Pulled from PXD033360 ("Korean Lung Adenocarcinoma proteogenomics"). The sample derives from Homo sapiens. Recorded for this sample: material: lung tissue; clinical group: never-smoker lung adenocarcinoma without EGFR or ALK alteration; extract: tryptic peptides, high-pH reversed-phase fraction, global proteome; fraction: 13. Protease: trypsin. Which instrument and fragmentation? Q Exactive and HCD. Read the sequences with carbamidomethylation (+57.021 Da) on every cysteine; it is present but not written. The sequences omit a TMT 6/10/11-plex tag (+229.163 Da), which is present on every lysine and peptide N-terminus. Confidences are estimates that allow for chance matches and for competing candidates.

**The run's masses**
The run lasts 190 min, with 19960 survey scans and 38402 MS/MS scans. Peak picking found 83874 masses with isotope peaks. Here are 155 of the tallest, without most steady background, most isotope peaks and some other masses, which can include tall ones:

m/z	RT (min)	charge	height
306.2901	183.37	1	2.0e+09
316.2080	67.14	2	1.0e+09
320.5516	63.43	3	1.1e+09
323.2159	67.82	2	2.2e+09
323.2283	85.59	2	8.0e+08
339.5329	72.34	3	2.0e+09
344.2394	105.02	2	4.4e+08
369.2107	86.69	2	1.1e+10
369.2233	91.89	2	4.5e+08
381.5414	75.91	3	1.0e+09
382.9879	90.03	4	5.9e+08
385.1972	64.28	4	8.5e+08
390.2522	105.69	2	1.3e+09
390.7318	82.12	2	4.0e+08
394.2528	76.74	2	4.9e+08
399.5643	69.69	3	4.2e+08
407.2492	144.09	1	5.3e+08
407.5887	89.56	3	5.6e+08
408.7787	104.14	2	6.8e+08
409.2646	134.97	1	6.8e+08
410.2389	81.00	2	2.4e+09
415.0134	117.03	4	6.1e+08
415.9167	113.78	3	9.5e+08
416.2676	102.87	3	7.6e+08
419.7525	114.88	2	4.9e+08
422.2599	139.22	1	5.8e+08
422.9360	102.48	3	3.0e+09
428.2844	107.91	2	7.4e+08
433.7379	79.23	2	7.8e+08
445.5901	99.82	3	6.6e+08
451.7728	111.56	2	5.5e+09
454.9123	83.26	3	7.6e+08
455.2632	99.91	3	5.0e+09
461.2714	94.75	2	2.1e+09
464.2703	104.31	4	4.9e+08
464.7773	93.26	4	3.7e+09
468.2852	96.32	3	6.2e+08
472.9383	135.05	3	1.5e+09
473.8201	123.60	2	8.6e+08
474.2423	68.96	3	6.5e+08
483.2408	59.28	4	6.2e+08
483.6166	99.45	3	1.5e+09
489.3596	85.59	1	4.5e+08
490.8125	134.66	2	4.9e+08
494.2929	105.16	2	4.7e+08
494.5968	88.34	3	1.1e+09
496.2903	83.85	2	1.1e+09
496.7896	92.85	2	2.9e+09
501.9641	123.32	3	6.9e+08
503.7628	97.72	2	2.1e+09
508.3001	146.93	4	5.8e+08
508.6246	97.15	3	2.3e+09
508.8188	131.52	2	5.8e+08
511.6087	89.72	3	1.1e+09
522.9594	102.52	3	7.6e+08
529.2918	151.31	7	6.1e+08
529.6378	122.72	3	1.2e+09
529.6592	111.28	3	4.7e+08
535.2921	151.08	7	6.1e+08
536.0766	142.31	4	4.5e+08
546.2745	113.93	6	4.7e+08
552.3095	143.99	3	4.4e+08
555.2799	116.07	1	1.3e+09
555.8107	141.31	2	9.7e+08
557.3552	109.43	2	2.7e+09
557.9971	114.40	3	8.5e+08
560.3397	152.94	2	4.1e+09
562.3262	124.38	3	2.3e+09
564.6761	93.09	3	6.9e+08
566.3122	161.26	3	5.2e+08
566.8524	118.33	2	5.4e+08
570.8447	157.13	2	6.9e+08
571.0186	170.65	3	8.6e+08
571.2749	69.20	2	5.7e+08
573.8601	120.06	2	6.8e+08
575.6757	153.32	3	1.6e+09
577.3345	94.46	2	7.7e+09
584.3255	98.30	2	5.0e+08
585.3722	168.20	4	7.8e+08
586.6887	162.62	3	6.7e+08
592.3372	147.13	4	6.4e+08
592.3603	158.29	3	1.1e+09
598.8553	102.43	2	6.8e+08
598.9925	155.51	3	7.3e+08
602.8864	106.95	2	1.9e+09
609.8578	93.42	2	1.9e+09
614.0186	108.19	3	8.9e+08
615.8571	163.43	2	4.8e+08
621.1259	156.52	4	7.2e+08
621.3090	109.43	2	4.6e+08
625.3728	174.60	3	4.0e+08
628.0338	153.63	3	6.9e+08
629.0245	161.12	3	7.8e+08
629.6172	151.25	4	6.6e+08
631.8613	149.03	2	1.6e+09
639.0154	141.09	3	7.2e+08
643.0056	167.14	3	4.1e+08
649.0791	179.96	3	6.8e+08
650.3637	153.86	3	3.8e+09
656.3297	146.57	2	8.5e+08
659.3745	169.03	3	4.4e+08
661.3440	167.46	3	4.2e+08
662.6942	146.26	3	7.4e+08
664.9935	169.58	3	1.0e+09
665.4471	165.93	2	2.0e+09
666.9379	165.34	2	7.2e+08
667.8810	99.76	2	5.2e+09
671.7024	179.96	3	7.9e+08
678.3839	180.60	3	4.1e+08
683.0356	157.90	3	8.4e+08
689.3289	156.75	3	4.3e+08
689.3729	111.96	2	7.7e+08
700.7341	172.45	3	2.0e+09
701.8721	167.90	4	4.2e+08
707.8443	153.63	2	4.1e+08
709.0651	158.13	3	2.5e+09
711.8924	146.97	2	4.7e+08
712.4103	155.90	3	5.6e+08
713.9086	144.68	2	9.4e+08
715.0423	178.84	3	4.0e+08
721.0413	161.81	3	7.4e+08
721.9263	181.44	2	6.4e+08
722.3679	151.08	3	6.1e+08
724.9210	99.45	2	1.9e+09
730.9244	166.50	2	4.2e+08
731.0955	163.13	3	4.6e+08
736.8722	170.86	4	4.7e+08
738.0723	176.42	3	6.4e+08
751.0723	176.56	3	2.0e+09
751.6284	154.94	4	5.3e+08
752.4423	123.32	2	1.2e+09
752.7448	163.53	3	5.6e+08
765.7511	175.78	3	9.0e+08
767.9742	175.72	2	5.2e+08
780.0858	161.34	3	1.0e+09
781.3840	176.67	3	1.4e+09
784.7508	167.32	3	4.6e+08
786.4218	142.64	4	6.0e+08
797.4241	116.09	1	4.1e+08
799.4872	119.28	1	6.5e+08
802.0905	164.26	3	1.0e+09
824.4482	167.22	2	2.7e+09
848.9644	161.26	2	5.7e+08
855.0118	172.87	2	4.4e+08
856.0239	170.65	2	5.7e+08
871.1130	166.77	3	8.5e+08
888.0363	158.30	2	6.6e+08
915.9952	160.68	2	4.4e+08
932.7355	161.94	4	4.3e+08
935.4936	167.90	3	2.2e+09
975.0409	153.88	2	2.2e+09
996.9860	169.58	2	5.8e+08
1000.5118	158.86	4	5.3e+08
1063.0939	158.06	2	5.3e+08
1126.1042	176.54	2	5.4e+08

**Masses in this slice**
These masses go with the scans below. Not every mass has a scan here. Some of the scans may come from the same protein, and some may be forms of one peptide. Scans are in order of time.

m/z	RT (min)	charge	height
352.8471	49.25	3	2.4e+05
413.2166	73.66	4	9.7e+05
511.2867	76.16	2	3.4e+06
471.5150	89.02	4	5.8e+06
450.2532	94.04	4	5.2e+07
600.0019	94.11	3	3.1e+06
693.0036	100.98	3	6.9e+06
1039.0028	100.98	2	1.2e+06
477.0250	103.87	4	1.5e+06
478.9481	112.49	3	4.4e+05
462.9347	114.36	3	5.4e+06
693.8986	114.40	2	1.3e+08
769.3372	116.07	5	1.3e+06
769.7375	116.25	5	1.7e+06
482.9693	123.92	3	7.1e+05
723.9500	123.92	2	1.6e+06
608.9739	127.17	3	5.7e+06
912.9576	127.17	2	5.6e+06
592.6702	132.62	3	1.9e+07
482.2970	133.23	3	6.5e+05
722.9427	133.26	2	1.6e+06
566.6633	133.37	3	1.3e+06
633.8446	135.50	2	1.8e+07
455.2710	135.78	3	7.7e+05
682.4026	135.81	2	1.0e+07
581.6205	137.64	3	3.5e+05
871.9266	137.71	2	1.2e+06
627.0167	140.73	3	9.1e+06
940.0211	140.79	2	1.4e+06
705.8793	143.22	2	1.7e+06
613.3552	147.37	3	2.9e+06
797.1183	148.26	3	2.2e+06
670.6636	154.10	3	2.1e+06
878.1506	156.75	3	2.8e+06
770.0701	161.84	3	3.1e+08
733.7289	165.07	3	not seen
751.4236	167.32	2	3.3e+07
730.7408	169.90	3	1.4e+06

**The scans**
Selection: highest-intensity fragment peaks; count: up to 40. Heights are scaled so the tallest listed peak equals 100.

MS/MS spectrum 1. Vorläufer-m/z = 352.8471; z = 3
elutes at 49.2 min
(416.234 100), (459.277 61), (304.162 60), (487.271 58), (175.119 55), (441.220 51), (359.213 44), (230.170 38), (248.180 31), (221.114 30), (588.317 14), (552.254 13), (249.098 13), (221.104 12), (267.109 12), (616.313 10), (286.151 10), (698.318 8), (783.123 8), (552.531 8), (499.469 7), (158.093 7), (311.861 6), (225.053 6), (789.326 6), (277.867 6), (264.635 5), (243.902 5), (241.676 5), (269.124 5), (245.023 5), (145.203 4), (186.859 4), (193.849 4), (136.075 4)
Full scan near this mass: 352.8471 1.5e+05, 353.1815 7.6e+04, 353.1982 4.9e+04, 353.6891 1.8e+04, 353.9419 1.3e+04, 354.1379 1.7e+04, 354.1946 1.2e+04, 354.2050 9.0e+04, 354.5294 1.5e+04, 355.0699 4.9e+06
Top candidate: EGAEHER - very likely, 95%
Source protein: Peptidyl-glycine alpha-amidating monooxygenase (PAM, P19021)
Peak assignments: y1-NH3 at 158.09; y1 at 175.12; y3^2 at 221.11; whole tag at 230.17; internal EH-H2O at 249.10; internal EH at 267.11; y2-H2O at 286.15; y2 at 304.16; b1 at 359.21; b2 at 416.23; y3 at 441.22; a3 at 459.28; b3 at 487.27; y4-H2O at 552.25; a4 at 588.32; b4 at 616.31; y6 at 698.32

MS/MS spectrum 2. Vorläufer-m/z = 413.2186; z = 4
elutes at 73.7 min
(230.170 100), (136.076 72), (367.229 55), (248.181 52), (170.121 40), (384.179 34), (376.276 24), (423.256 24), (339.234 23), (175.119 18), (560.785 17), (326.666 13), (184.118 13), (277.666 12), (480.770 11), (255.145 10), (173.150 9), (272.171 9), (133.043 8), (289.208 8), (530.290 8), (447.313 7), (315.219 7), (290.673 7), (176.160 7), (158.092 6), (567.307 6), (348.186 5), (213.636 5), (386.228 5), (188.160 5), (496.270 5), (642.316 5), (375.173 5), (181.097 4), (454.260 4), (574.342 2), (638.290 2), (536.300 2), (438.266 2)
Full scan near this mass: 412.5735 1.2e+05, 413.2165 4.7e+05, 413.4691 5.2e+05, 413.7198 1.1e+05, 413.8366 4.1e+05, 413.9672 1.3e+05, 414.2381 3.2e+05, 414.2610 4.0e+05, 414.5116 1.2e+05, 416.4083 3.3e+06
Top candidate: HYCDSEKPR - near certain, 99%
Source protein: Testin (TES, Q9UGI8)
Peak assignments: imm(C(cam)) at 133.04; imm(Y) at 136.08; y1-NH3 at 158.09; y1 at 175.12; b1^2 at 184.12; whole tag at 230.17; y2-NH3 at 255.15; y2 at 272.17; y3^2 at 315.22; a1 at 339.23; b1 at 367.23; y5^2 at 423.26; y6^2 at 480.77; b2 at 530.29; y7^2 at 560.79; internal SEK at 574.34; y8^2 at 642.32

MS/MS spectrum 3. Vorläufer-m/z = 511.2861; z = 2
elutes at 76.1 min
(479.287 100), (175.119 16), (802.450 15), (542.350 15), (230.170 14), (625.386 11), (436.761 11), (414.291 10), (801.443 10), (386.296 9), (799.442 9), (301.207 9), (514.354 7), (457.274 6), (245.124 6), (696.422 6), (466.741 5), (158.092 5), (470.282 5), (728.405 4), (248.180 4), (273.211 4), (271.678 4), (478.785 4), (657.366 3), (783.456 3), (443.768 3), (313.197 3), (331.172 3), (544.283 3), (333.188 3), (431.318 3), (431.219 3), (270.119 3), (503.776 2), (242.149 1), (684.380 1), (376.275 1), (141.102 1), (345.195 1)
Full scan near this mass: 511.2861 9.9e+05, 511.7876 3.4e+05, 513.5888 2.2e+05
Top candidate: AIQM[Oxidation]ASR - very likely, 95%
Source protein: Pleckstrin (PLEK, P08567)
Peak assignments: y1-NH3 at 158.09; y1 at 175.12; whole tag at 230.17; y2-NH3 at 245.12; a1 at 273.21; b1 at 301.21; y3 at 333.19; a2 at 386.30; b2 at 414.29; parent-CH4SO^2 at 479.29; a3 at 514.35; b3 at 542.35; y5-CH4SO at 544.28; b4-CH4SO at 625.39; y6-CH4SO at 657.37; b5-CH4SO at 696.42; b6-CH4SO at 783.46

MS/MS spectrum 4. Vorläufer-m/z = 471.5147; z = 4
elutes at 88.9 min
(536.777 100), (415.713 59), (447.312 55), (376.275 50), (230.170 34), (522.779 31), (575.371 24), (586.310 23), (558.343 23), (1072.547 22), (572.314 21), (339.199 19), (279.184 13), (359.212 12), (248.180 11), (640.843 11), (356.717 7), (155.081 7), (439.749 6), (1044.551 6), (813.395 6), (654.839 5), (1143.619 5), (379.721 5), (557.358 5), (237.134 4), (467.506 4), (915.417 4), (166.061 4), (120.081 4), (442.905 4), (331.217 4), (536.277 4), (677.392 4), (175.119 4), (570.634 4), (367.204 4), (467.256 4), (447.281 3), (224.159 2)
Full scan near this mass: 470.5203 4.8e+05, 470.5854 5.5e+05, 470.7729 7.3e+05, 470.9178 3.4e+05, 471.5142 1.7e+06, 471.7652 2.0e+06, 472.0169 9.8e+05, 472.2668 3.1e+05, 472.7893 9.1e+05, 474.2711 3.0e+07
Top candidate: EAREDLEVHQAK - near certain, 99%
Source protein: Mitochondrial potassium channel (CCDC51, Q96ER9)
Peak assignments: y2^2 at 224.16; whole tag at 230.17; internal VH at 237.13; a1 at 331.22; y4^2 at 356.72; b1 at 359.21; y1 at 376.28; b5^2 at 415.71; y2 at 447.31; parent-NH3^4 at 467.26; parent-NH3^4 iso1 at 467.51; b7^2 at 536.78; y3-H2O at 557.36; y3-NH3 at 558.34; y3 at 575.37; b8^2 at 586.31; y9-NH3^2 at 640.84; b9^2 at 654.84; b5-NH3 at 813.40; a7 at 1044.55; b7 at 1072.55

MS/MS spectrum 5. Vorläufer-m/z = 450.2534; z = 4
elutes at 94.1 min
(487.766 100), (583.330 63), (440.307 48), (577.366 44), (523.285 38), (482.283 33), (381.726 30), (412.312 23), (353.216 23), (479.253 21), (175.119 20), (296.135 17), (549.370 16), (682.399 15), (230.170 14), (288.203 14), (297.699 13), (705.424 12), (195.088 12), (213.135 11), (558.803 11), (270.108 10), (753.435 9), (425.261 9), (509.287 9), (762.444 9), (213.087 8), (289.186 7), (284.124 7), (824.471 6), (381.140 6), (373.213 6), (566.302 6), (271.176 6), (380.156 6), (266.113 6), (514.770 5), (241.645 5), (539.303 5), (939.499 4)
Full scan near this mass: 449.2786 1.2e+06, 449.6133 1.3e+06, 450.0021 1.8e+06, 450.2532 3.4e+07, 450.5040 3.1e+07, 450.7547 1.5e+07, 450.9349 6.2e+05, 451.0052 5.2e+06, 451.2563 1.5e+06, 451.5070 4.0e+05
Top candidate: PIHQGPDAAVTGHIR - near certain, 99%
Source protein: Coatomer subunit beta (COPB1, P53618)
Peak assignments: y1 at 175.12; internal GH at 195.09; internal PD at 213.09; y3^2 at 213.14; whole tag at 230.17; y4^2 at 241.65; internal GPD at 270.11; y2-NH3 at 271.18; internal PDA at 284.12; y2 at 288.20; b3^2 at 289.19; internal TGH at 296.14; b4^2 at 353.22; b5-NH3^2 at 373.21; b5^2 at 381.73; a2 at 412.31; y3 at 425.26; b2 at 440.31; b7-NH3^2 at 479.25; y4 at 482.28; b7^2 at 487.77; b8-NH3^2 at 514.77; b8^2 at 523.29; a3 at 549.37; b9^2 at 558.80; y5-NH3 at 566.30; b3 at 577.37; y5 at 583.33; y6 at 682.40; b4 at 705.42; y7 at 753.44; b5 at 762.44; y8 at 824.47; y9 at 939.50

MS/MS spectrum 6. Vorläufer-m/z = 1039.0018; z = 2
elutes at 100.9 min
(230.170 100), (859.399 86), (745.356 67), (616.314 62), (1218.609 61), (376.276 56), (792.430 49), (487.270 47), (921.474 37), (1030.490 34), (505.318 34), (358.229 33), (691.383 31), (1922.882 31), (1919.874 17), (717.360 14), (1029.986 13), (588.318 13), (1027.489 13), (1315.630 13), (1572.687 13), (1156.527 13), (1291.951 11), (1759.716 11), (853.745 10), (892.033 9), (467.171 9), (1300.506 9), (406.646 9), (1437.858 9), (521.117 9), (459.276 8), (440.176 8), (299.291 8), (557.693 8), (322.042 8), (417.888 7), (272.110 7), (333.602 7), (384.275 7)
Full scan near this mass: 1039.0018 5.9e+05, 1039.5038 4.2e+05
Top candidate: QEEENPAEETGEEK - near certain, 99%
Source protein: Alpha-endosulfine (ENSA, O43768)
Peak assignments: whole tag at 230.17; b1 at 358.23; y1 at 376.28; a2 at 459.28; b2 at 487.27; y2 at 505.32; a3 at 588.32; b3 at 616.31; y4 at 691.38; a4 at 717.36; b4 at 745.36; y5 at 792.43; b5 at 859.40; y6 at 921.47; b7 at 1027.49; parent-NH3^2 at 1030.49; b8 at 1156.53; y9 at 1218.61; y10-NH3 at 1315.63; b12 at 1572.69

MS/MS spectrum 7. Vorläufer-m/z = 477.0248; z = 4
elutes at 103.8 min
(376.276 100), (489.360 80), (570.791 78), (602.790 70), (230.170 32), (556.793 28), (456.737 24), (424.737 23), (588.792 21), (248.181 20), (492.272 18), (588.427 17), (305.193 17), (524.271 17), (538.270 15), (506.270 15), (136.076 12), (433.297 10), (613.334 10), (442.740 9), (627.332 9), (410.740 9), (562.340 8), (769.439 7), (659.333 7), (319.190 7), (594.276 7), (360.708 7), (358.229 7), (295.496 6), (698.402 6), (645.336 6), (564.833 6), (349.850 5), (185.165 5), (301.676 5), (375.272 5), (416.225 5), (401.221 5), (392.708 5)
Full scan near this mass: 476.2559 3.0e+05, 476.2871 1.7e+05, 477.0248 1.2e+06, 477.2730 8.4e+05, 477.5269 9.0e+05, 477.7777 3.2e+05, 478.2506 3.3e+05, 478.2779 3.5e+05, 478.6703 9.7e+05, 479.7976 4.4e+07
Top candidate: RNHM[Oxidation]QYEIVIK - near certain, 99%
Source protein: Inter-alpha-trypsin inhibitor heavy chain H1 (ITIH1, P19827)
Peak assignments: imm(Y) at 136.08; whole tag at 230.17; b3^2 at 319.19; y1 at 376.28; b4^2 at 392.71; b5^2 at 456.74; y2 at 489.36; b6^2 at 538.27; y3 at 588.43; b7-NH3^2 at 594.28; b7^2 at 602.79; b8^2 at 659.33

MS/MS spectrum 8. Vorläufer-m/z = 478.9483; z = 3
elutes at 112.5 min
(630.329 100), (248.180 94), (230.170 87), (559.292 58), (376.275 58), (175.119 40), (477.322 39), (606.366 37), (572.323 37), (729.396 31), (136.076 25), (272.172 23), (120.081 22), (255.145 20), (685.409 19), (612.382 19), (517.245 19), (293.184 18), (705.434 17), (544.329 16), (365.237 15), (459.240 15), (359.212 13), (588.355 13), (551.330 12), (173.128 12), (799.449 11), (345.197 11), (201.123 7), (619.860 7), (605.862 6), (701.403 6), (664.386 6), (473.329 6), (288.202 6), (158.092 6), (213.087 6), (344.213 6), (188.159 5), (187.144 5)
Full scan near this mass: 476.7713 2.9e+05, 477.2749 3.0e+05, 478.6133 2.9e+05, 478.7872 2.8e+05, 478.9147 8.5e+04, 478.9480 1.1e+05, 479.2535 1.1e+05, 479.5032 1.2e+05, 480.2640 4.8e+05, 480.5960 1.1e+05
Top candidate: EAEAVVETK isolated at M+1 - near certain, 99%
Source protein: Peptidyl-glycine alpha-amidating monooxygenase (PAM, P19021)
Peak assignments: whole tag at 230.17; y4-H2O^2 at 344.21; b1 at 359.21; y1 at 376.28; y2 at 477.32; b3 at 559.29; y3-H2O at 588.36; y3 at 606.37; b4 at 630.33; a5 at 701.40; y4 at 705.43; b5 at 729.40

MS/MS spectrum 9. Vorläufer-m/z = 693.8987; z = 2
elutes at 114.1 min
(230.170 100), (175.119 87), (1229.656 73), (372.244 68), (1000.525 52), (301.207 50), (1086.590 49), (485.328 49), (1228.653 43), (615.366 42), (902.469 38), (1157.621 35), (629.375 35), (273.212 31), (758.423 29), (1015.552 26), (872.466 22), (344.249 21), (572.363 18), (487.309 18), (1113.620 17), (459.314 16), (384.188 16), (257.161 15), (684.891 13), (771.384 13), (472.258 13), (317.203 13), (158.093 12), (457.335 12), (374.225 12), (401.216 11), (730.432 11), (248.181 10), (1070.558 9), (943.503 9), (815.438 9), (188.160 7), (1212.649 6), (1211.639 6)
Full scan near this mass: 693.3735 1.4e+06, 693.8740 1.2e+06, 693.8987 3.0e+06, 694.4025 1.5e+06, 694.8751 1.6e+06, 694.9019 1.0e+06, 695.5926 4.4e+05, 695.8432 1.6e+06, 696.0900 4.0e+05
Top candidate: AAISGENAGLVR - near certain, 99%
Source protein: Inter-alpha-trypsin inhibitor heavy chain H1 (ITIH1, P19827)
Peak assignments: y1-NH3 at 158.09; y1 at 175.12; whole tag at 230.17; y2-NH3 at 257.16; a1 at 273.21; b1 at 301.21; a2 at 344.25; b2 at 372.24; a3 at 457.34; b3 at 485.33; b4 at 572.36; b5 at 629.38; parent-H2O^2 at 684.89; a6 at 730.43; b6 at 758.42; y8 at 815.44; b7 at 872.47; y9 at 902.47; b8 at 943.50; b9 at 1000.53; y10 at 1015.55; y11 at 1086.59

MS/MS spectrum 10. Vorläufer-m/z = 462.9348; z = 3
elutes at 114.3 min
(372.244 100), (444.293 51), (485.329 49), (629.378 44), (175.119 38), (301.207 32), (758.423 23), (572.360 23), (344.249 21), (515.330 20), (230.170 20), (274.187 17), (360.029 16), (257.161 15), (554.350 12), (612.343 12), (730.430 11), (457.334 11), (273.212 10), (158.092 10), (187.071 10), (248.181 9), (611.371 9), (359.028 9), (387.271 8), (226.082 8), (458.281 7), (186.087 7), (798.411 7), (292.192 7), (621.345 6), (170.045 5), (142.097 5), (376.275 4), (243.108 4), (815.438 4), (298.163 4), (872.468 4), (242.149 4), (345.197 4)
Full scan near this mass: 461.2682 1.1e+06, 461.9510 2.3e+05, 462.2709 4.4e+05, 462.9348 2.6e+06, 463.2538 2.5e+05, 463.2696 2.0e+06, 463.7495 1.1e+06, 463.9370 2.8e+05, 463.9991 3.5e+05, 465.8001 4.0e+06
Same neutral mass as scan 9, at another charge and at about the same time. Shared peaks include that scan's b2, b3, b4, b5, b6, b7, y1 and y8.
Top candidate: AAISGENAGLVR - near certain, 99%
Source protein: Inter-alpha-trypsin inhibitor heavy chain H1 (ITIH1, P19827)
Peak assignments: y1-NH3 at 158.09; y1 at 175.12; internal NA at 186.09; internal GE at 187.07; whole tag at 230.17; internal AGL at 242.15; internal NAG at 243.11; y2-NH3 at 257.16; a1 at 273.21; y2 at 274.19; b1 at 301.21; a2 at 344.25; b2 at 372.24; y3 at 387.27; y4 at 444.29; a3 at 457.33; b3 at 485.33; y5 at 515.33; b4-H2O at 554.35; b4 at 572.36; b5-H2O at 611.37; y6-NH3 at 612.34; b5 at 629.38; a6 at 730.43; b6 at 758.42; y8-NH3 at 798.41; y8 at 815.44; b7 at 872.47

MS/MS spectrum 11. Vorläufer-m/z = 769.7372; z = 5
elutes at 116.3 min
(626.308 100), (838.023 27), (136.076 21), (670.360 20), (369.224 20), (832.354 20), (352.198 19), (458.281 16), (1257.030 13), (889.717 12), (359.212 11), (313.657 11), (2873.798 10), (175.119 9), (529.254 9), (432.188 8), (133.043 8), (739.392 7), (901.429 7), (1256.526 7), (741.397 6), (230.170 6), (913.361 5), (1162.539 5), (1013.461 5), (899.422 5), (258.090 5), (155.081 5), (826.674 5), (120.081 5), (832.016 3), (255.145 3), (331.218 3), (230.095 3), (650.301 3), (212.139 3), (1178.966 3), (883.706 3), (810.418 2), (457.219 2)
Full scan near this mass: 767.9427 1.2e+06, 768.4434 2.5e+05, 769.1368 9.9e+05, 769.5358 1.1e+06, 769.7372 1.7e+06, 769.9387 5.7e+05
Top candidate: EVPDACFNHNGEHRCENTDPGYNCLPCPPR isolated at M+3 - likely, 75% / EVPDACFNHN[Deamidated]GEHRCENTDPGYNCLPCPPR isolated at M+2 - long shot, 15%
A deamidated peptide is hard to tell from a heavier isotope of the unmodified one.
Source protein: Thrombospondin-1 (THBS1, P07996)
Peak assignments (first sequence): imm(F) at 120.08; imm(C(cam)) at 133.04; imm(Y) at 136.08; internal PG at 155.08; y1 at 175.12; internal PC-CO at 230.10; whole tag at 230.17; y2-NH3 at 255.15; internal PC at 258.09; y5^2 at 313.66; a1 at 331.22; y3-NH3 at 352.20; b1 at 359.21; y3 at 369.22; internal PGYN at 432.19; b2 at 458.28; y4 at 529.25; y5 at 626.31; b9^2 at 650.30; b4 at 670.36; y6 at 739.39; b5 at 741.40; b19^3 at 838.02; y7 at 899.42; b6 at 901.43; y8 at 1013.46; b8 at 1162.54; b19^2 at 1256.53; b19^2 iso1 at 1257.03

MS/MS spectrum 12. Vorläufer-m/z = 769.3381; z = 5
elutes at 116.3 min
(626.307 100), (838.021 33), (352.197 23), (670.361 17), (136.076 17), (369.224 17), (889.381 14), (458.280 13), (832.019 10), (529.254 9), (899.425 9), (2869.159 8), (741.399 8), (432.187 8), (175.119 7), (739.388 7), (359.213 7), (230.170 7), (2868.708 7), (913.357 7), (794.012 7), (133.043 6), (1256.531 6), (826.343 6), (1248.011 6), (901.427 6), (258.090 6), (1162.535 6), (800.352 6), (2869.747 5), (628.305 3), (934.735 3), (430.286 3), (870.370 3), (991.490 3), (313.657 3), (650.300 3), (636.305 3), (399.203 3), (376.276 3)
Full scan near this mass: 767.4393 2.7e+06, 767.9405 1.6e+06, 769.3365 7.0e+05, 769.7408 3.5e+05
Top candidate: EVPDACFNHNGEHRCENTDPGYNCLPCPPR isolated at M+1 - very likely, 95%
Source protein: Thrombospondin-1 (THBS1, P07996)
Peak assignments: imm(C(cam)) at 133.04; imm(Y) at 136.08; y1 at 175.12; whole tag at 230.17; internal PC at 258.09; y5^2 at 313.66; y3-NH3 at 352.20; b1 at 359.21; y3 at 369.22; a2 at 430.29; internal PGYN at 432.19; b2 at 458.28; y4 at 529.25; y5 at 626.31; b9^2 at 650.30; b4 at 670.36; y6 at 739.39; b5 at 741.40; b12^2 at 800.35; b19^3 at 838.02; b20^3 at 870.37; b21^3 at 889.38; y7 at 899.43; b6 at 901.43; b8 at 1162.54; b19-NH3^2 at 1248.01; b19^2 at 1256.53

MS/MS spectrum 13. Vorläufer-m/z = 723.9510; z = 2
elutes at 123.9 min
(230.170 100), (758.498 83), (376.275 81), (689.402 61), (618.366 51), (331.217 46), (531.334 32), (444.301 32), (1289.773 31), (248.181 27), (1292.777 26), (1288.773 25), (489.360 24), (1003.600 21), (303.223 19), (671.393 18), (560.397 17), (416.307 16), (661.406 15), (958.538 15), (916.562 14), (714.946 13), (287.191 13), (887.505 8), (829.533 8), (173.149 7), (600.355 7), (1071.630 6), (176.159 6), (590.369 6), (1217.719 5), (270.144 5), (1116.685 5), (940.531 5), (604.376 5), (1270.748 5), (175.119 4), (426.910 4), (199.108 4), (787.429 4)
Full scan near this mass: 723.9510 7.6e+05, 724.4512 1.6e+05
Top candidate: TLSSAPTAIK - near certain, 99%
Source protein: Coatomer subunit beta (COPB1, P53618)
Peak assignments: internal PT at 199.11; whole tag at 230.17; internal APT at 270.14; a1 at 303.22; b1 at 331.22; y1 at 376.28; a2 at 416.31; b2 at 444.30; y2 at 489.36; b3 at 531.33; y3 at 560.40; a4 at 590.37; b4-H2O at 600.36; b4 at 618.37; a5 at 661.41; b5-H2O at 671.39; b5 at 689.40; parent-H2O^2 at 714.95; y5 at 758.50; y6 at 829.53; b7 at 887.51; y7 at 916.56; b8-H2O at 940.53; b8 at 958.54; y8 at 1003.60; b9 at 1071.63; y9 at 1116.69

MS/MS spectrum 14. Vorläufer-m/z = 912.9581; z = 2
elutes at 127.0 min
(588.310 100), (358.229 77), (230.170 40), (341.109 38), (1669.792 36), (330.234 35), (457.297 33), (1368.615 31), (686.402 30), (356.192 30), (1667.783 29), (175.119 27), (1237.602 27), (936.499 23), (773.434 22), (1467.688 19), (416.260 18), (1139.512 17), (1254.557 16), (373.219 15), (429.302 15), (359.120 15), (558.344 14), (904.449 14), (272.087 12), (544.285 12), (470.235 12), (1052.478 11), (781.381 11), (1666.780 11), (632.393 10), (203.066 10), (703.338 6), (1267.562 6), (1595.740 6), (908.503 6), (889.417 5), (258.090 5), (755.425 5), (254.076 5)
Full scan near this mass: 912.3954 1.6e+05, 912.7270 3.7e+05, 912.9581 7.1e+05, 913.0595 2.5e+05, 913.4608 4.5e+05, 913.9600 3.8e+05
Top candidate: QVTQSYWDTNPTR - near certain, 99%
Source protein: Thrombospondin-1 (THBS1, P07996)
Peak assignments: y1 at 175.12; whole tag at 230.17; a1 at 330.23; y3-NH3 at 356.19; b1 at 358.23; y3 at 373.22; a2 at 429.30; b2 at 457.30; y4-NH3 at 470.24; b3 at 558.34; y5 at 588.31; b4 at 686.40; y6 at 703.34; b5-H2O at 755.43; b5 at 773.43; y7 at 889.42; parent-NH3^2 at 904.45; a6 at 908.50; b6 at 936.50; y8 at 1052.48; y9 at 1139.51; b8 at 1237.60; y10 at 1267.56; y11 at 1368.62; y12 at 1467.69

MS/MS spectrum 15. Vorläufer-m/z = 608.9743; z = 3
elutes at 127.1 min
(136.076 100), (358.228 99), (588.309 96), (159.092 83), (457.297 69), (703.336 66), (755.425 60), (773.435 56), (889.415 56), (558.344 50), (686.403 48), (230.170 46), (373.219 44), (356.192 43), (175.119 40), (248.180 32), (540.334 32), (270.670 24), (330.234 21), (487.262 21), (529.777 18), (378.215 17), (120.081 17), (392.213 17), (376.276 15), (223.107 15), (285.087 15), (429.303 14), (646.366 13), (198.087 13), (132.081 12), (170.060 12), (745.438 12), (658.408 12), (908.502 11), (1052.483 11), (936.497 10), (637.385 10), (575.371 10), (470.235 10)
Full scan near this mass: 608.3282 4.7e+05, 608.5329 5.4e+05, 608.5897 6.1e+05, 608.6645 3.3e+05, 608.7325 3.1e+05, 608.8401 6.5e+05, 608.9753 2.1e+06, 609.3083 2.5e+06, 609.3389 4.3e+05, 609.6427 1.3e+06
Same neutral mass as scan 14, in a different charge state and at about the same time. Recurring here: that scan's b5, b6, y1, y3, y5, y6, y7 and y8.
Top candidate: QVTQSYWDTNPTR - near certain, 99%
Source protein: Thrombospondin-1 (THBS1, P07996)
Peak assignments: imm(Y) at 136.08; imm(W) at 159.09; y1 at 175.12; whole tag at 230.17; a1 at 330.23; y3-NH3 at 356.19; b1 at 358.23; y3 at 373.22; a2 at 429.30; b2 at 457.30; y4-NH3 at 470.24; y4 at 487.26; b3-H2O at 540.33; b3 at 558.34; y5 at 588.31; a4 at 658.41; b4 at 686.40; y6 at 703.34; a5 at 745.44; b5-H2O at 755.43; b5 at 773.44; y7 at 889.42; a6 at 908.50; b6 at 936.50; y8 at 1052.48

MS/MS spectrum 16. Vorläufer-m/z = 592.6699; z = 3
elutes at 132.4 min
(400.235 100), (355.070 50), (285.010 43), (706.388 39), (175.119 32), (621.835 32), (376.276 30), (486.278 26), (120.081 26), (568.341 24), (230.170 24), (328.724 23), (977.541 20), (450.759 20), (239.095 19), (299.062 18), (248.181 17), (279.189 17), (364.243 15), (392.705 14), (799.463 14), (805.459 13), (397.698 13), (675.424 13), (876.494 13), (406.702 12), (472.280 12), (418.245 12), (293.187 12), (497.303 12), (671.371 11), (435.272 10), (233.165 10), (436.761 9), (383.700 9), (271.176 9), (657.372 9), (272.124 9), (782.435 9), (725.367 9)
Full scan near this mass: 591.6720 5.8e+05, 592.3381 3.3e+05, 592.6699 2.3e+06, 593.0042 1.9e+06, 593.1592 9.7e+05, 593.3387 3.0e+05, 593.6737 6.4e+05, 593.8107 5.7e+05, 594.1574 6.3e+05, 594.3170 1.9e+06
Top candidate: RQAVDTAVDGVFIR - near certain, 99%
Source protein: Inter-alpha-trypsin inhibitor heavy chain H1 (ITIH1, P19827)
Peak assignments: imm(F) at 120.08; y1 at 175.12; whole tag at 230.17; y2-NH3 at 271.18; internal VDG at 272.12; b3^2 at 293.19; b5^2 at 400.24; y3-NH3 at 418.25; y3 at 435.27; b6^2 at 450.76; b7^2 at 486.28; b2-NH3 at 497.30; b3-NH3 at 568.34; b10^2 at 621.84; b11^2 at 671.37; y6 at 706.39; b5-NH3 at 782.44; b5 at 799.46; y7 at 805.46; y8 at 876.49; y9 at 977.54

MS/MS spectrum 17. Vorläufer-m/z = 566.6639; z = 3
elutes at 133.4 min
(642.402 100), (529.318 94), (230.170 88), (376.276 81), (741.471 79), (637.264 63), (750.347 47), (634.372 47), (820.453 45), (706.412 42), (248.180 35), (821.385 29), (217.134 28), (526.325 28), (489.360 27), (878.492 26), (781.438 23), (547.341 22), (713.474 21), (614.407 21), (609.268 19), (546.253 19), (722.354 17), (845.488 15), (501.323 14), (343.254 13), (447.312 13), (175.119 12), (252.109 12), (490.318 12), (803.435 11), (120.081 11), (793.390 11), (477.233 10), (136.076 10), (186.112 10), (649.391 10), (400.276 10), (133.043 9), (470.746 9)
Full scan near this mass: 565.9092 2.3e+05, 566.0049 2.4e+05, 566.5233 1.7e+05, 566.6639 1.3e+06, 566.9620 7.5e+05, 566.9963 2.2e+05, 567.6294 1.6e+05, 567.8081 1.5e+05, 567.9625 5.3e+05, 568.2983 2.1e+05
Top candidate: LGELVHNGCIK - near certain, 99%
Source protein: Chromodomain-helicase-DNA-binding protein 1 (CHD1, O14646)
Peak assignments: imm(C(cam)) at 133.04; whole tag at 230.17; internal HN at 252.11; b1 at 343.25; y1 at 376.28; b2 at 400.28; y6-NH3^2 at 470.75; y2 at 489.36; a3 at 501.32; b3 at 529.32; a4 at 614.41; b4 at 642.40; y3 at 649.39; y4 at 706.41; a5 at 713.47; b5 at 741.47; y5-NH3 at 803.44; y5 at 820.45

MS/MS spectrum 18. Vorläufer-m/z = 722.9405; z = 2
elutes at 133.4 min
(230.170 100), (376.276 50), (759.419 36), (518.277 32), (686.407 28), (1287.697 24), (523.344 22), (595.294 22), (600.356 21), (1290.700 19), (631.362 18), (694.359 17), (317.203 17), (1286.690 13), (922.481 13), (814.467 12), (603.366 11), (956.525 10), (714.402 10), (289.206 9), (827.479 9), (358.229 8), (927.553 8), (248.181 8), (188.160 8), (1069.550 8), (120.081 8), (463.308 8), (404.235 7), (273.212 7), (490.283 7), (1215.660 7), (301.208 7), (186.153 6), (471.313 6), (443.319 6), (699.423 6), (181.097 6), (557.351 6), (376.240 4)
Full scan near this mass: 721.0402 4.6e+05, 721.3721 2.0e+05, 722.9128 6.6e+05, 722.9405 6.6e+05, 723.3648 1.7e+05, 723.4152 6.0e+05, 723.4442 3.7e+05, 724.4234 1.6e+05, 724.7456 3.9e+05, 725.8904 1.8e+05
Top candidate: AGIEVQEIK - near certain, 99%
Source protein: Peptidyl-glycine alpha-amidating monooxygenase (PAM, P19021)
Peak assignments: whole tag at 230.17; a1 at 273.21; b1 at 301.21; b2 at 358.23; y1 at 376.28; a3 at 443.32; b3 at 471.31; b4 at 600.36; b5 at 699.42; b6 at 827.48; b7 at 956.53
Another precursor seems to contribute: SSNLQYFK (2+, m/z 722.91): b2 at 404.24; b3 at 518.28; y2 at 523.34; b4 at 631.36; y3 at 686.41; b5 at 759.42; y4 at 814.47; b6 at 922.48; y5 at 927.55; b7 at 1069.55

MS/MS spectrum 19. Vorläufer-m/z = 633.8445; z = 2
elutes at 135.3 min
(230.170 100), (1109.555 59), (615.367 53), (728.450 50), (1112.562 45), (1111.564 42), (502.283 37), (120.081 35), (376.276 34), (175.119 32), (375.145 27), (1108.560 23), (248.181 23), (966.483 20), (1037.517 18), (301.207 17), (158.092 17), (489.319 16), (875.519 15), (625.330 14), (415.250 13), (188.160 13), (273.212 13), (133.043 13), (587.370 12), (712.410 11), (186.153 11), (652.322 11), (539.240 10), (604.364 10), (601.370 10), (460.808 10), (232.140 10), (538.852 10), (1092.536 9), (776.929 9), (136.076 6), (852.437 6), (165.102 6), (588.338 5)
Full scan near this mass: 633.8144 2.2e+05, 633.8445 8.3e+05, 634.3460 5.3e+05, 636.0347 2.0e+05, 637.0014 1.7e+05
Top candidate: ANSILFCGR - near certain, 99%
Source protein: Serpin B9 (SERPINB9, P50453)
Peak assignments: imm(F) at 120.08; imm(C(cam)) at 133.04; y1-NH3 at 158.09; y1 at 175.12; whole tag at 230.17; y2 at 232.14; a1 at 273.21; b1 at 301.21; y3-NH3 at 375.15; b2 at 415.25; b3 at 502.28; y4 at 539.24; a4 at 587.37; b4 at 615.37; parent-NH3^2 at 625.33; y5 at 652.32; b5 at 728.45; y7 at 852.44; b6 at 875.52; y8 at 966.48

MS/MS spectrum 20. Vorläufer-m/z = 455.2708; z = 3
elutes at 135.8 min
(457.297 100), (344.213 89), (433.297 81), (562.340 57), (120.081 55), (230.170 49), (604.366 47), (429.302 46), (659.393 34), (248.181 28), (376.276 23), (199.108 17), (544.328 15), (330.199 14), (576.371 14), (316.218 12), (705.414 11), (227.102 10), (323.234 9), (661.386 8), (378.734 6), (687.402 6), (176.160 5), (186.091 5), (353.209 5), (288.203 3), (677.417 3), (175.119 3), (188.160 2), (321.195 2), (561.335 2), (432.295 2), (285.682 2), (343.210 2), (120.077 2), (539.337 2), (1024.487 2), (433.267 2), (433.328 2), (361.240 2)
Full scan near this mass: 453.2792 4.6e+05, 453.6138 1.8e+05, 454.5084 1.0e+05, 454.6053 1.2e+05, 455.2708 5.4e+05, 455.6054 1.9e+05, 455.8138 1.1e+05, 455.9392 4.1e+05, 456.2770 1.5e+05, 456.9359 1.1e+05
Top candidate: NIFTPEGK - near certain, 99%
Source protein: Mitochondrial carnitine/acylcarnitine carrier protein (SLC25A20, O43772)
Peak assignments: imm(F) at 120.08; internal TP at 199.11; internal PE at 227.10; whole tag at 230.17; a1 at 316.22; y4-H2O^2 at 321.20; y4^2 at 330.20; b1 at 344.21; y1 at 376.28; a2 at 429.30; y2 at 433.30; b2 at 457.30; y3-H2O at 544.33; y3 at 562.34; a3 at 576.37; b3 at 604.37; y4 at 659.39; a4 at 677.42; b4-H2O at 687.40; b4 at 705.41

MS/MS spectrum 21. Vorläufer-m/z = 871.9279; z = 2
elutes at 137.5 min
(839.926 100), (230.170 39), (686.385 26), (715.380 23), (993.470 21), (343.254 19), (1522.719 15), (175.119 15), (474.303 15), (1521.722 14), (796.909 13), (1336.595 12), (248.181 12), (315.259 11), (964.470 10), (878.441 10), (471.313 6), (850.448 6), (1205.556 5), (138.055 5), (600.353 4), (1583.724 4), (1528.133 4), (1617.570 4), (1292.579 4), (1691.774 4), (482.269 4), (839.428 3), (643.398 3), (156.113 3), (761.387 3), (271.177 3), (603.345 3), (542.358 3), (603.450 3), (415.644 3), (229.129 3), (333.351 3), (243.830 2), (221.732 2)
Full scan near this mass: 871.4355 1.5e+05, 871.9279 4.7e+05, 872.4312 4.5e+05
Top candidate: LQEDYDM[Oxidation]ESVLR - near certain, 99%
Source protein: Serpin B9 (SERPINB9, P50453)
Peak assignments: y1 at 175.12; whole tag at 230.17; y2-NH3 at 271.18; a1 at 315.26; b1 at 343.25; b2 at 471.31; y4 at 474.30; b3 at 600.35; y5 at 603.35; y6-CH4SO at 686.39; b4 at 715.38; parent-CH4SO^2 at 839.93; a5 at 850.45; b5 at 878.44; y8-CH4SO at 964.47; b6 at 993.47; b8-CH4SO at 1205.56; b9-CH4SO at 1292.58; y11-CH4SO at 1336.60

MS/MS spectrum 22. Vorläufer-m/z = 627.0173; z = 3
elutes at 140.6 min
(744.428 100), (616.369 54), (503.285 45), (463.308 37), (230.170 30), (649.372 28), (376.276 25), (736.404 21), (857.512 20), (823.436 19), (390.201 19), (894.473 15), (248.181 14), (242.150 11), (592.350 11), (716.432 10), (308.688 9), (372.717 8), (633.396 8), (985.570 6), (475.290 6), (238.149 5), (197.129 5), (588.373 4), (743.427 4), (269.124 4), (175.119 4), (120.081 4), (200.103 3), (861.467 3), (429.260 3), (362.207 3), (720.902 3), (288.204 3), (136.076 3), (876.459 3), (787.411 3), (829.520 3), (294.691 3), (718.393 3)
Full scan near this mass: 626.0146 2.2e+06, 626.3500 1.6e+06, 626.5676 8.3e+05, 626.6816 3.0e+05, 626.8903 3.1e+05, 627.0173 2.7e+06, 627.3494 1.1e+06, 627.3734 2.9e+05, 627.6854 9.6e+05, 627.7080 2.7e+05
Top candidate: CLLQIQASSGESK - near certain, 99%
Source protein: Mitochondrial carnitine/acylcarnitine carrier protein (SLC25A20, O43772)
Peak assignments: internal QA at 200.10; whole tag at 230.17; internal LQ at 242.15; a1 at 362.21; y1 at 376.28; b1 at 390.20; y2 at 463.31; a2 at 475.29; b2 at 503.29; a3 at 588.37; y3 at 592.35; b3 at 616.37; y4 at 649.37; a4 at 716.43; y5-H2O at 718.39; y5 at 736.40; b4 at 744.43; y6 at 823.44; a5 at 829.52; b5 at 857.51; y7-H2O at 876.46; y7 at 894.47; b6 at 985.57

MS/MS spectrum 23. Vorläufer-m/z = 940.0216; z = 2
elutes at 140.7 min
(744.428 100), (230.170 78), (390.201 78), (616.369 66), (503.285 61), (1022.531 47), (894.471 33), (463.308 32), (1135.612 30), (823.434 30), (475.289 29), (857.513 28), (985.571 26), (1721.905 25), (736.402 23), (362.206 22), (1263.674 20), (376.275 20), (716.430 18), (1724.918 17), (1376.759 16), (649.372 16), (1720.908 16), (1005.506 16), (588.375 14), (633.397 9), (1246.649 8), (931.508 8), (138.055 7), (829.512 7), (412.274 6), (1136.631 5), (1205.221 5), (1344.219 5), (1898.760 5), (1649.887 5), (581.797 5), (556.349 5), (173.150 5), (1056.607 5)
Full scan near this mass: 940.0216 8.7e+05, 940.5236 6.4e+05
The same neutral mass as scan 22, at another charge and at about the same time. Recurring here: that scan's b5, b6, y1, y2, y4, y5, y6 and y7.
Top candidate: CLLQIQASSGESK - near certain, 99%
Source protein: Mitochondrial carnitine/acylcarnitine carrier protein (SLC25A20, O43772)
Peak assignments: whole tag at 230.17; a1 at 362.21; y1 at 376.28; b1 at 390.20; y2 at 463.31; a2 at 475.29; b2 at 503.29; a3 at 588.38; b3 at 616.37; y4 at 649.37; a4 at 716.43; y5 at 736.40; b4 at 744.43; y6 at 823.43; a5 at 829.51; b5 at 857.51; y7 at 894.47; parent-NH3^2 at 931.51; b6 at 985.57; y8-NH3 at 1005.51; y8 at 1022.53; b7 at 1056.61; y9 at 1135.61; y10-NH3 at 1246.65; y10 at 1263.67; y11 at 1376.76

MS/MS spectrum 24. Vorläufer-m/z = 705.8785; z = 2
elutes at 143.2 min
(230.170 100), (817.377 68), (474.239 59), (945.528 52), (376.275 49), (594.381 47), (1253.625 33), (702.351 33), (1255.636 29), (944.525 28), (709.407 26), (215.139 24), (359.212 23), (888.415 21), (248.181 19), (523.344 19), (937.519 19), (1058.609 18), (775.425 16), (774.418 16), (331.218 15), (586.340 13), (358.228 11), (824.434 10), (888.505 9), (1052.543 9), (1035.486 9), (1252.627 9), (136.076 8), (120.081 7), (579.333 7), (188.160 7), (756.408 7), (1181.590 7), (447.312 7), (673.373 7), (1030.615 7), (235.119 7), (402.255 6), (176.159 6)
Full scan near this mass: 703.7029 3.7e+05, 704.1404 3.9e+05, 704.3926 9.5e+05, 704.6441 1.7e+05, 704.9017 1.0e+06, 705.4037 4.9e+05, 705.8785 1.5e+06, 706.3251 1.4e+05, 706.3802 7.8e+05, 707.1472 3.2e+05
Top candidate: EDLDDAFK - near certain, 99%
Source protein: Tensin-1 (TNS1, Q9HBL0)
Peak assignments: imm(F) at 120.08; whole tag at 230.17; a1 at 331.22; b1 at 359.21; y1 at 376.28; b2 at 474.24; y2 at 523.34; y3 at 594.38; b4 at 702.35; y4 at 709.41; b5 at 817.38; y5 at 824.43; b6 at 888.42; y6 at 937.52; b7 at 1035.49; y7 at 1052.54

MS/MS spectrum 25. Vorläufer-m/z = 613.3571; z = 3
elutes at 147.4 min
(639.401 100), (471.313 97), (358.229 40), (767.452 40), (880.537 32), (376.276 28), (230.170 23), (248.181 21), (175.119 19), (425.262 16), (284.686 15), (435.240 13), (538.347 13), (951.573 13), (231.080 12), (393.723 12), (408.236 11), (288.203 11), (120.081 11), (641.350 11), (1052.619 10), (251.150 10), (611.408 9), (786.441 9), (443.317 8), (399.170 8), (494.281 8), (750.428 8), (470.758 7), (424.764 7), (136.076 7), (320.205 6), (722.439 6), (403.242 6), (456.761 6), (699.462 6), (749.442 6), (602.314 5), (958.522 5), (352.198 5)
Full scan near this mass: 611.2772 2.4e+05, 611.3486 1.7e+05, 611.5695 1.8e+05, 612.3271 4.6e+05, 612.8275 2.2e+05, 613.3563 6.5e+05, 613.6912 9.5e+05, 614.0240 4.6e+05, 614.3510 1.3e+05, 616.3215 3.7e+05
Top candidate: QLPAM[Oxidation]TALQTLHLR - near certain, 99%
Source protein: Protein flightless-1 homolog (FLII, Q13045)
Peak assignments: y1 at 175.12; whole tag at 230.17; internal LH at 251.15; y2 at 288.20; internal TLH at 352.20; b1 at 358.23; y3-NH3 at 408.24; y3 at 425.26; a2 at 443.32; b2 at 471.31; y13^3 at 494.28; y4 at 538.35; a4 at 611.41; b4 at 639.40; b5-CH4SO at 722.44; y6-H2O at 749.44; y6-NH3 at 750.43; y6 at 767.45; b5 at 786.44; y7 at 880.54; y8 at 951.57; b7 at 958.52; y9 at 1052.62

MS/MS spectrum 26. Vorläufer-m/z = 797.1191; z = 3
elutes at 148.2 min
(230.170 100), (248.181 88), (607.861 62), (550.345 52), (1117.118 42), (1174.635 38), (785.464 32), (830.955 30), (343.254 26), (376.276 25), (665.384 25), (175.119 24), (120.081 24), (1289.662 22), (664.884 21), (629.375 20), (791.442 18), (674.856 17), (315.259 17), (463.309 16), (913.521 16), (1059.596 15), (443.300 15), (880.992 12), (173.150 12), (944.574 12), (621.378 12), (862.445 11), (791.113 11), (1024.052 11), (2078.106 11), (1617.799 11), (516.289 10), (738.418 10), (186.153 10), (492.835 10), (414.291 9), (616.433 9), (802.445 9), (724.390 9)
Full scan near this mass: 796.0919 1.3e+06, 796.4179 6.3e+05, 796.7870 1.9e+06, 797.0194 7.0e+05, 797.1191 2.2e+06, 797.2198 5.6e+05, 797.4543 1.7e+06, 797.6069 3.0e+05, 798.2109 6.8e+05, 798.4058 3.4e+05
Top candidate: IAKGGVN[Deamidated]DNFQGVLQNVR isolated at M+1 - very likely, 90%
Source protein: Thrombospondin-1 (THBS1, P07996)
Peak assignments: imm(F) at 120.08; y1 at 175.12; whole tag at 230.17; a1 at 315.26; b1 at 343.25; b2 at 414.29; b5^2 at 443.30; b6^2 at 492.84; y4 at 516.29; b7^2 at 550.35; b8^2 at 607.86; y5 at 629.38; b9^2 at 664.88; b9^2 iso1 at 665.38; b10^2 at 738.42; y7 at 785.46; parent-NH3^3 at 791.11; parent-NH3^3 iso1 at 791.44; b11^2 at 802.45; b12^2 at 830.96; y8 at 913.52; y10 at 1174.64; y11 at 1289.66; y15 at 1617.80

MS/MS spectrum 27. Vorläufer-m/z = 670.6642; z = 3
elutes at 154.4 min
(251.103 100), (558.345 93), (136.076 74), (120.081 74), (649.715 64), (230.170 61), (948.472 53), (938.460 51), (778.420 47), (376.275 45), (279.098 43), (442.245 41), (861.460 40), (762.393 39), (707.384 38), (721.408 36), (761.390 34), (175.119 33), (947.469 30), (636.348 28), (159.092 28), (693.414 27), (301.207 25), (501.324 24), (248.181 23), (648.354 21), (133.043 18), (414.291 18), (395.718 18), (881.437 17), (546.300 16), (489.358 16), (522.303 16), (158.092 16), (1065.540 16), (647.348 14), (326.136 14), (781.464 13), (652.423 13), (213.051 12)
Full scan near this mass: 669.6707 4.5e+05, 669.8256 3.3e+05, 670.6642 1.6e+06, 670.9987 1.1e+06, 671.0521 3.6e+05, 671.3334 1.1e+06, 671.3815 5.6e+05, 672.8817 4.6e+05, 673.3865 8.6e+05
Top candidate: ALSGYCGFM[Oxidation]AANLYAR - near certain, 99%
Source protein: Coatomer subunit beta (COPB1, P53618)
Peak assignments: imm(F) at 120.08; imm(C(cam)) at 133.04; imm(Y) at 136.08; y1-NH3 at 158.09; y1 at 175.12; whole tag at 230.17; b1 at 301.21; b2 at 414.29; b3 at 501.32; y4 at 522.30; b4 at 558.35; y5 at 636.35; a5 at 693.41; y6 at 707.38; b5 at 721.41; y7-NH3 at 761.39; y7 at 778.42; y8-CH4SO at 861.46; b6 at 881.44; b7 at 938.46

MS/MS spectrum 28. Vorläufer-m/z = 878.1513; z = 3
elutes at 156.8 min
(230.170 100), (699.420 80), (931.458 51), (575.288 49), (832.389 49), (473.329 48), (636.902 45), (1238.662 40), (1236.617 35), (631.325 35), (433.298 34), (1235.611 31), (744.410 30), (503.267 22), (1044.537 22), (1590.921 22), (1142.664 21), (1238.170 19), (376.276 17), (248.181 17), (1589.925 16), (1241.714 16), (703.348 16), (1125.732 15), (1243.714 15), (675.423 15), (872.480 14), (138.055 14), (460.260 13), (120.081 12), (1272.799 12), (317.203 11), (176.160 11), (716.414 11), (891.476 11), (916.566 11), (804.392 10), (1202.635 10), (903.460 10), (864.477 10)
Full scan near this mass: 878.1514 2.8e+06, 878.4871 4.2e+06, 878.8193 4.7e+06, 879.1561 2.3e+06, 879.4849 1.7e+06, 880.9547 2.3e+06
Top candidate: SGEQIFTQDVRPEQLLEGK - near certain, 99%
Source protein: Caskin-2 (CASKIN2, Q8WXE0)
Peak assignments: imm(F) at 120.08; whole tag at 230.17; b1 at 317.20; y1 at 376.28; y2 at 433.30; b3 at 503.27; b4 at 631.33; y4 at 675.42; y10^2 at 699.42; a5 at 716.41; b5 at 744.41; parent-NH3^3 at 872.48; b6 at 891.48; y6 at 916.57; y8 at 1142.66; b9 at 1235.61; b9 iso1 at 1236.62

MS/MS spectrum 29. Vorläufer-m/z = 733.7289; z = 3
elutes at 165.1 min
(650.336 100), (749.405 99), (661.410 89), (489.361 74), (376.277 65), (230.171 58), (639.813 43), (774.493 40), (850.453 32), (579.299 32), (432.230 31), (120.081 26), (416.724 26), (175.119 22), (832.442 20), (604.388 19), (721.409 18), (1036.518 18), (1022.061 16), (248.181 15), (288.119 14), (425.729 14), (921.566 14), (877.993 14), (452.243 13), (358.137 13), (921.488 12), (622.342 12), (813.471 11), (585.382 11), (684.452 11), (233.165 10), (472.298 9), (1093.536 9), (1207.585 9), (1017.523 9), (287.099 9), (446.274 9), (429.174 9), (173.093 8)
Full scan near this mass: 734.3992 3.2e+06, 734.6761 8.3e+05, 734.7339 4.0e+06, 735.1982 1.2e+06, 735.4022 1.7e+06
Top candidate: SDFAVTADGNAFIGDIK - near certain, 99%
Source protein: Inter-alpha-trypsin inhibitor heavy chain H1 (ITIH1, P19827)
Peak assignments: imm(F) at 120.08; internal TA at 173.09; whole tag at 230.17; internal DGN at 287.10; internal TAD at 288.12; internal ADGN at 358.14; y1 at 376.28; b2 at 432.23; y2 at 489.36; b3 at 579.30; y3 at 604.39; a4 at 622.34; b4 at 650.34; y4 at 661.41; a5 at 721.41; b5 at 749.41; y5 at 774.49; b6-H2O at 832.44; b6 at 850.45; b7 at 921.49; y6 at 921.57; b8 at 1036.52; b9 at 1093.54; b10 at 1207.59

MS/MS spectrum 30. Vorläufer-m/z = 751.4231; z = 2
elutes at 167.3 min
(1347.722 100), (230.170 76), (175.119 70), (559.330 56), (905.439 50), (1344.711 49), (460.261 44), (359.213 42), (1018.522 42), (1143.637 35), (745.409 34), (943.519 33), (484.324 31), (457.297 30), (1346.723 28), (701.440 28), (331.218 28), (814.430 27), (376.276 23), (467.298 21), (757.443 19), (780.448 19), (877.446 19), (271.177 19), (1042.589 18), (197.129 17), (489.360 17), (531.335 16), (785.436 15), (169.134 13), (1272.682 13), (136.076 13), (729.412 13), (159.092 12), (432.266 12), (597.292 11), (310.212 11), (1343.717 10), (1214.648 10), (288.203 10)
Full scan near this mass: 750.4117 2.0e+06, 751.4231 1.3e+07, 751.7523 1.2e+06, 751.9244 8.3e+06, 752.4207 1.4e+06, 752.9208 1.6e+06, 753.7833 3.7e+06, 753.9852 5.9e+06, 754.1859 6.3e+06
Top candidate: ETVWCLPVLR - near certain, 99%
Source protein: HLA class II histocompatibility antigen, DQ alpha 1 chain (HLA-DQA1, P01909)
Peak assignments: imm(W) at 159.09; internal PV-CO at 169.13; y1 at 175.12; internal PV at 197.13; whole tag at 230.17; y2-NH3 at 271.18; y2 at 288.20; internal LPV at 310.21; a1 at 331.22; b1 at 359.21; a2 at 432.27; b2 at 460.26; y4-NH3 at 467.30; y4 at 484.32; a3 at 531.34; b3 at 559.33; b4 at 745.41; y6 at 757.44; a5 at 877.45; b5 at 905.44; y7 at 943.52; b6 at 1018.52; y8 at 1042.59; y9 at 1143.64; b8 at 1214.65

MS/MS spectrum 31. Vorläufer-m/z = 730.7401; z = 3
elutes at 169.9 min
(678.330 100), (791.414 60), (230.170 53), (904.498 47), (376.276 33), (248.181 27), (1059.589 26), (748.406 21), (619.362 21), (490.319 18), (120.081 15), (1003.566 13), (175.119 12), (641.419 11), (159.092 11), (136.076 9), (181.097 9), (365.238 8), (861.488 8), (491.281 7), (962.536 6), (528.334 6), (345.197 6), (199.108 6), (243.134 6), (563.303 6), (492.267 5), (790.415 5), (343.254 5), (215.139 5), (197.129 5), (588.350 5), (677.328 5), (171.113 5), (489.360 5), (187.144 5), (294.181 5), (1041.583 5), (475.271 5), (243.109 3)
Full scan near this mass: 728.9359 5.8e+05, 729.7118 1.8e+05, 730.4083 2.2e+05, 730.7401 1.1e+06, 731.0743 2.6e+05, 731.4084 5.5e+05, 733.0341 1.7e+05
Top candidate: DFADILVQPTLEENK - near certain, 99%
Source protein: Midasin (MDN1, Q9NU22)
Peak assignments: imm(F) at 120.08; internal PT-CO at 171.11; internal PT-H2O at 181.10; internal TL-CO at 187.14; internal TL-H2O at 197.13; internal PT at 199.11; internal TL at 215.14; whole tag at 230.17; internal LE at 243.13; b1 at 345.20; y1 at 376.28; y2 at 490.32; b2 at 492.27; b3 at 563.30; y3 at 619.36; b4 at 678.33; y4 at 748.41; b5 at 791.41; y5 at 861.49; b6 at 904.50; y6 at 962.54; b7 at 1003.57; y7-H2O at 1041.58; y7 at 1059.59

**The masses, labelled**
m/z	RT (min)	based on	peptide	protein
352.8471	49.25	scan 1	EGAEHER	PAM
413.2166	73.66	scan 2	HYCDSEKPR	TES
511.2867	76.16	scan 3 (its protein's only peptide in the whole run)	AIQM[Oxidation]ASR	PLEK (rests on one peptide)
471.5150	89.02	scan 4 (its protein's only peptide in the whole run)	EAREDLEVHQAK	CCDC51 (rests on one peptide)
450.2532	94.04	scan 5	PIHQGPDAAVTGHIR	COPB1
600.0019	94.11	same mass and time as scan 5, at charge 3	PIHQGPDAAVTGHIR	COPB1
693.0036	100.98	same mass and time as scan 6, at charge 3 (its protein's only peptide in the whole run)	QEEENPAEETGEEK	ENSA (rests on one peptide)
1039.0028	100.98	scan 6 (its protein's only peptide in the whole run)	QEEENPAEETGEEK	ENSA (rests on one peptide)
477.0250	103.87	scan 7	RNHM[Oxidation]QYEIVIK	ITIH1
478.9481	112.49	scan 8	EAEAVVETK isolated at M+1	PAM
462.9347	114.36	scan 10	AAISGENAGLVR	ITIH1
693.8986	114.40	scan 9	AAISGENAGLVR	ITIH1
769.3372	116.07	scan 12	EVPDACFNHNGEHRCENTDPGYNCLPCPPR isolated at M+1	THBS1
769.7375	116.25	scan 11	EVPDACFNHNGEHRCENTDPGYNCLPCPPR isolated at M+3 (uncertain)	THBS1
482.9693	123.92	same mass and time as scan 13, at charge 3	TLSSAPTAIK	COPB1
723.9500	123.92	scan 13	TLSSAPTAIK	COPB1
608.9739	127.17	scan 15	QVTQSYWDTNPTR	THBS1
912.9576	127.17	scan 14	QVTQSYWDTNPTR	THBS1
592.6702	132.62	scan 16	RQAVDTAVDGVFIR	ITIH1
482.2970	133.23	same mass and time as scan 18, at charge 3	AGIEVQEIK	PAM
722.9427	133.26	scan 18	AGIEVQEIK	PAM
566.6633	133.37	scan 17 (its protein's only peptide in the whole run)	LGELVHNGCIK	CHD1 (rests on one peptide)
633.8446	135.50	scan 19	ANSILFCGR	SERPINB9
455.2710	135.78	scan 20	NIFTPEGK	SLC25A20
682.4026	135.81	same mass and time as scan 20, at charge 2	NIFTPEGK	SLC25A20
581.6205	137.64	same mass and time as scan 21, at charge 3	LQEDYDM[Oxidation]ESVLR	SERPINB9
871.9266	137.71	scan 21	LQEDYDM[Oxidation]ESVLR	SERPINB9
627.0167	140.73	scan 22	CLLQIQASSGESK	SLC25A20
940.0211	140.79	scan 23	CLLQIQASSGESK	SLC25A20
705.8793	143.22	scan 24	EDLDDAFK	TNS1
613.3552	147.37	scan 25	QLPAM[Oxidation]TALQTLHLR	FLII
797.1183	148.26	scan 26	IAKGGVN[Deamidated]DNFQGVLQNVR isolated at M+1	THBS1
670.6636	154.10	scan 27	ALSGYCGFM[Oxidation]AANLYAR	COPB1
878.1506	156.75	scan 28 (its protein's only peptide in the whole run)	SGEQIFTQDVRPEQLLEGK	CASKIN2 (rests on one peptide)
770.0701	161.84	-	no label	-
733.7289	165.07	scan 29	SDFAVTADGNAFIGDIK	ITIH1
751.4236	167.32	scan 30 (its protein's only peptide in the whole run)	ETVWCLPVLR	HLA-DQA1 (rests on one peptide)
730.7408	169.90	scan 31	DFADILVQPTLEENK	MDN1

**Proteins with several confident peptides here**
- Scans 1, 8 and 18: 3 peptides of Peptidyl-glycine alpha-amidating monooxygenase (PAM, P19021). These scans cover residues 442-448 and 820-837 of its 973 residues.
- Scans 5, 13 and 27: 3 peptides of Coatomer subunit beta (COPB1, P53618). These scans cover residues 270-279, 883-898 and 914-928 of its 953 residues.
- Scans 7, 9, 10, 16 and 29: 4 peptides of Inter-alpha-trypsin inhibitor heavy chain H1 (ITIH1, P19827). These scans cover residues 41-54, 98-114, 126-137 and 170-180 of its 911 residues.
- Scans 11, 12, 14, 15 and 26: 3 peptides of Thrombospondin-1 (THBS1, P07996). These scans cover residues 199-216, 594-623 and 1042-1054 of its 1170 residues.
- Scans 19 and 21: 2 peptides of Serpin B9 (SERPINB9, P50453). These scans cover residues 274-285 and 364-372 of its 376 residues.
- Scans 20, 22 and 23: 2 peptides of Mitochondrial carnitine/acylcarnitine carrier protein (SLC25A20, O43772). These scans cover residues 136-148 and 195-202 of its 301 residues.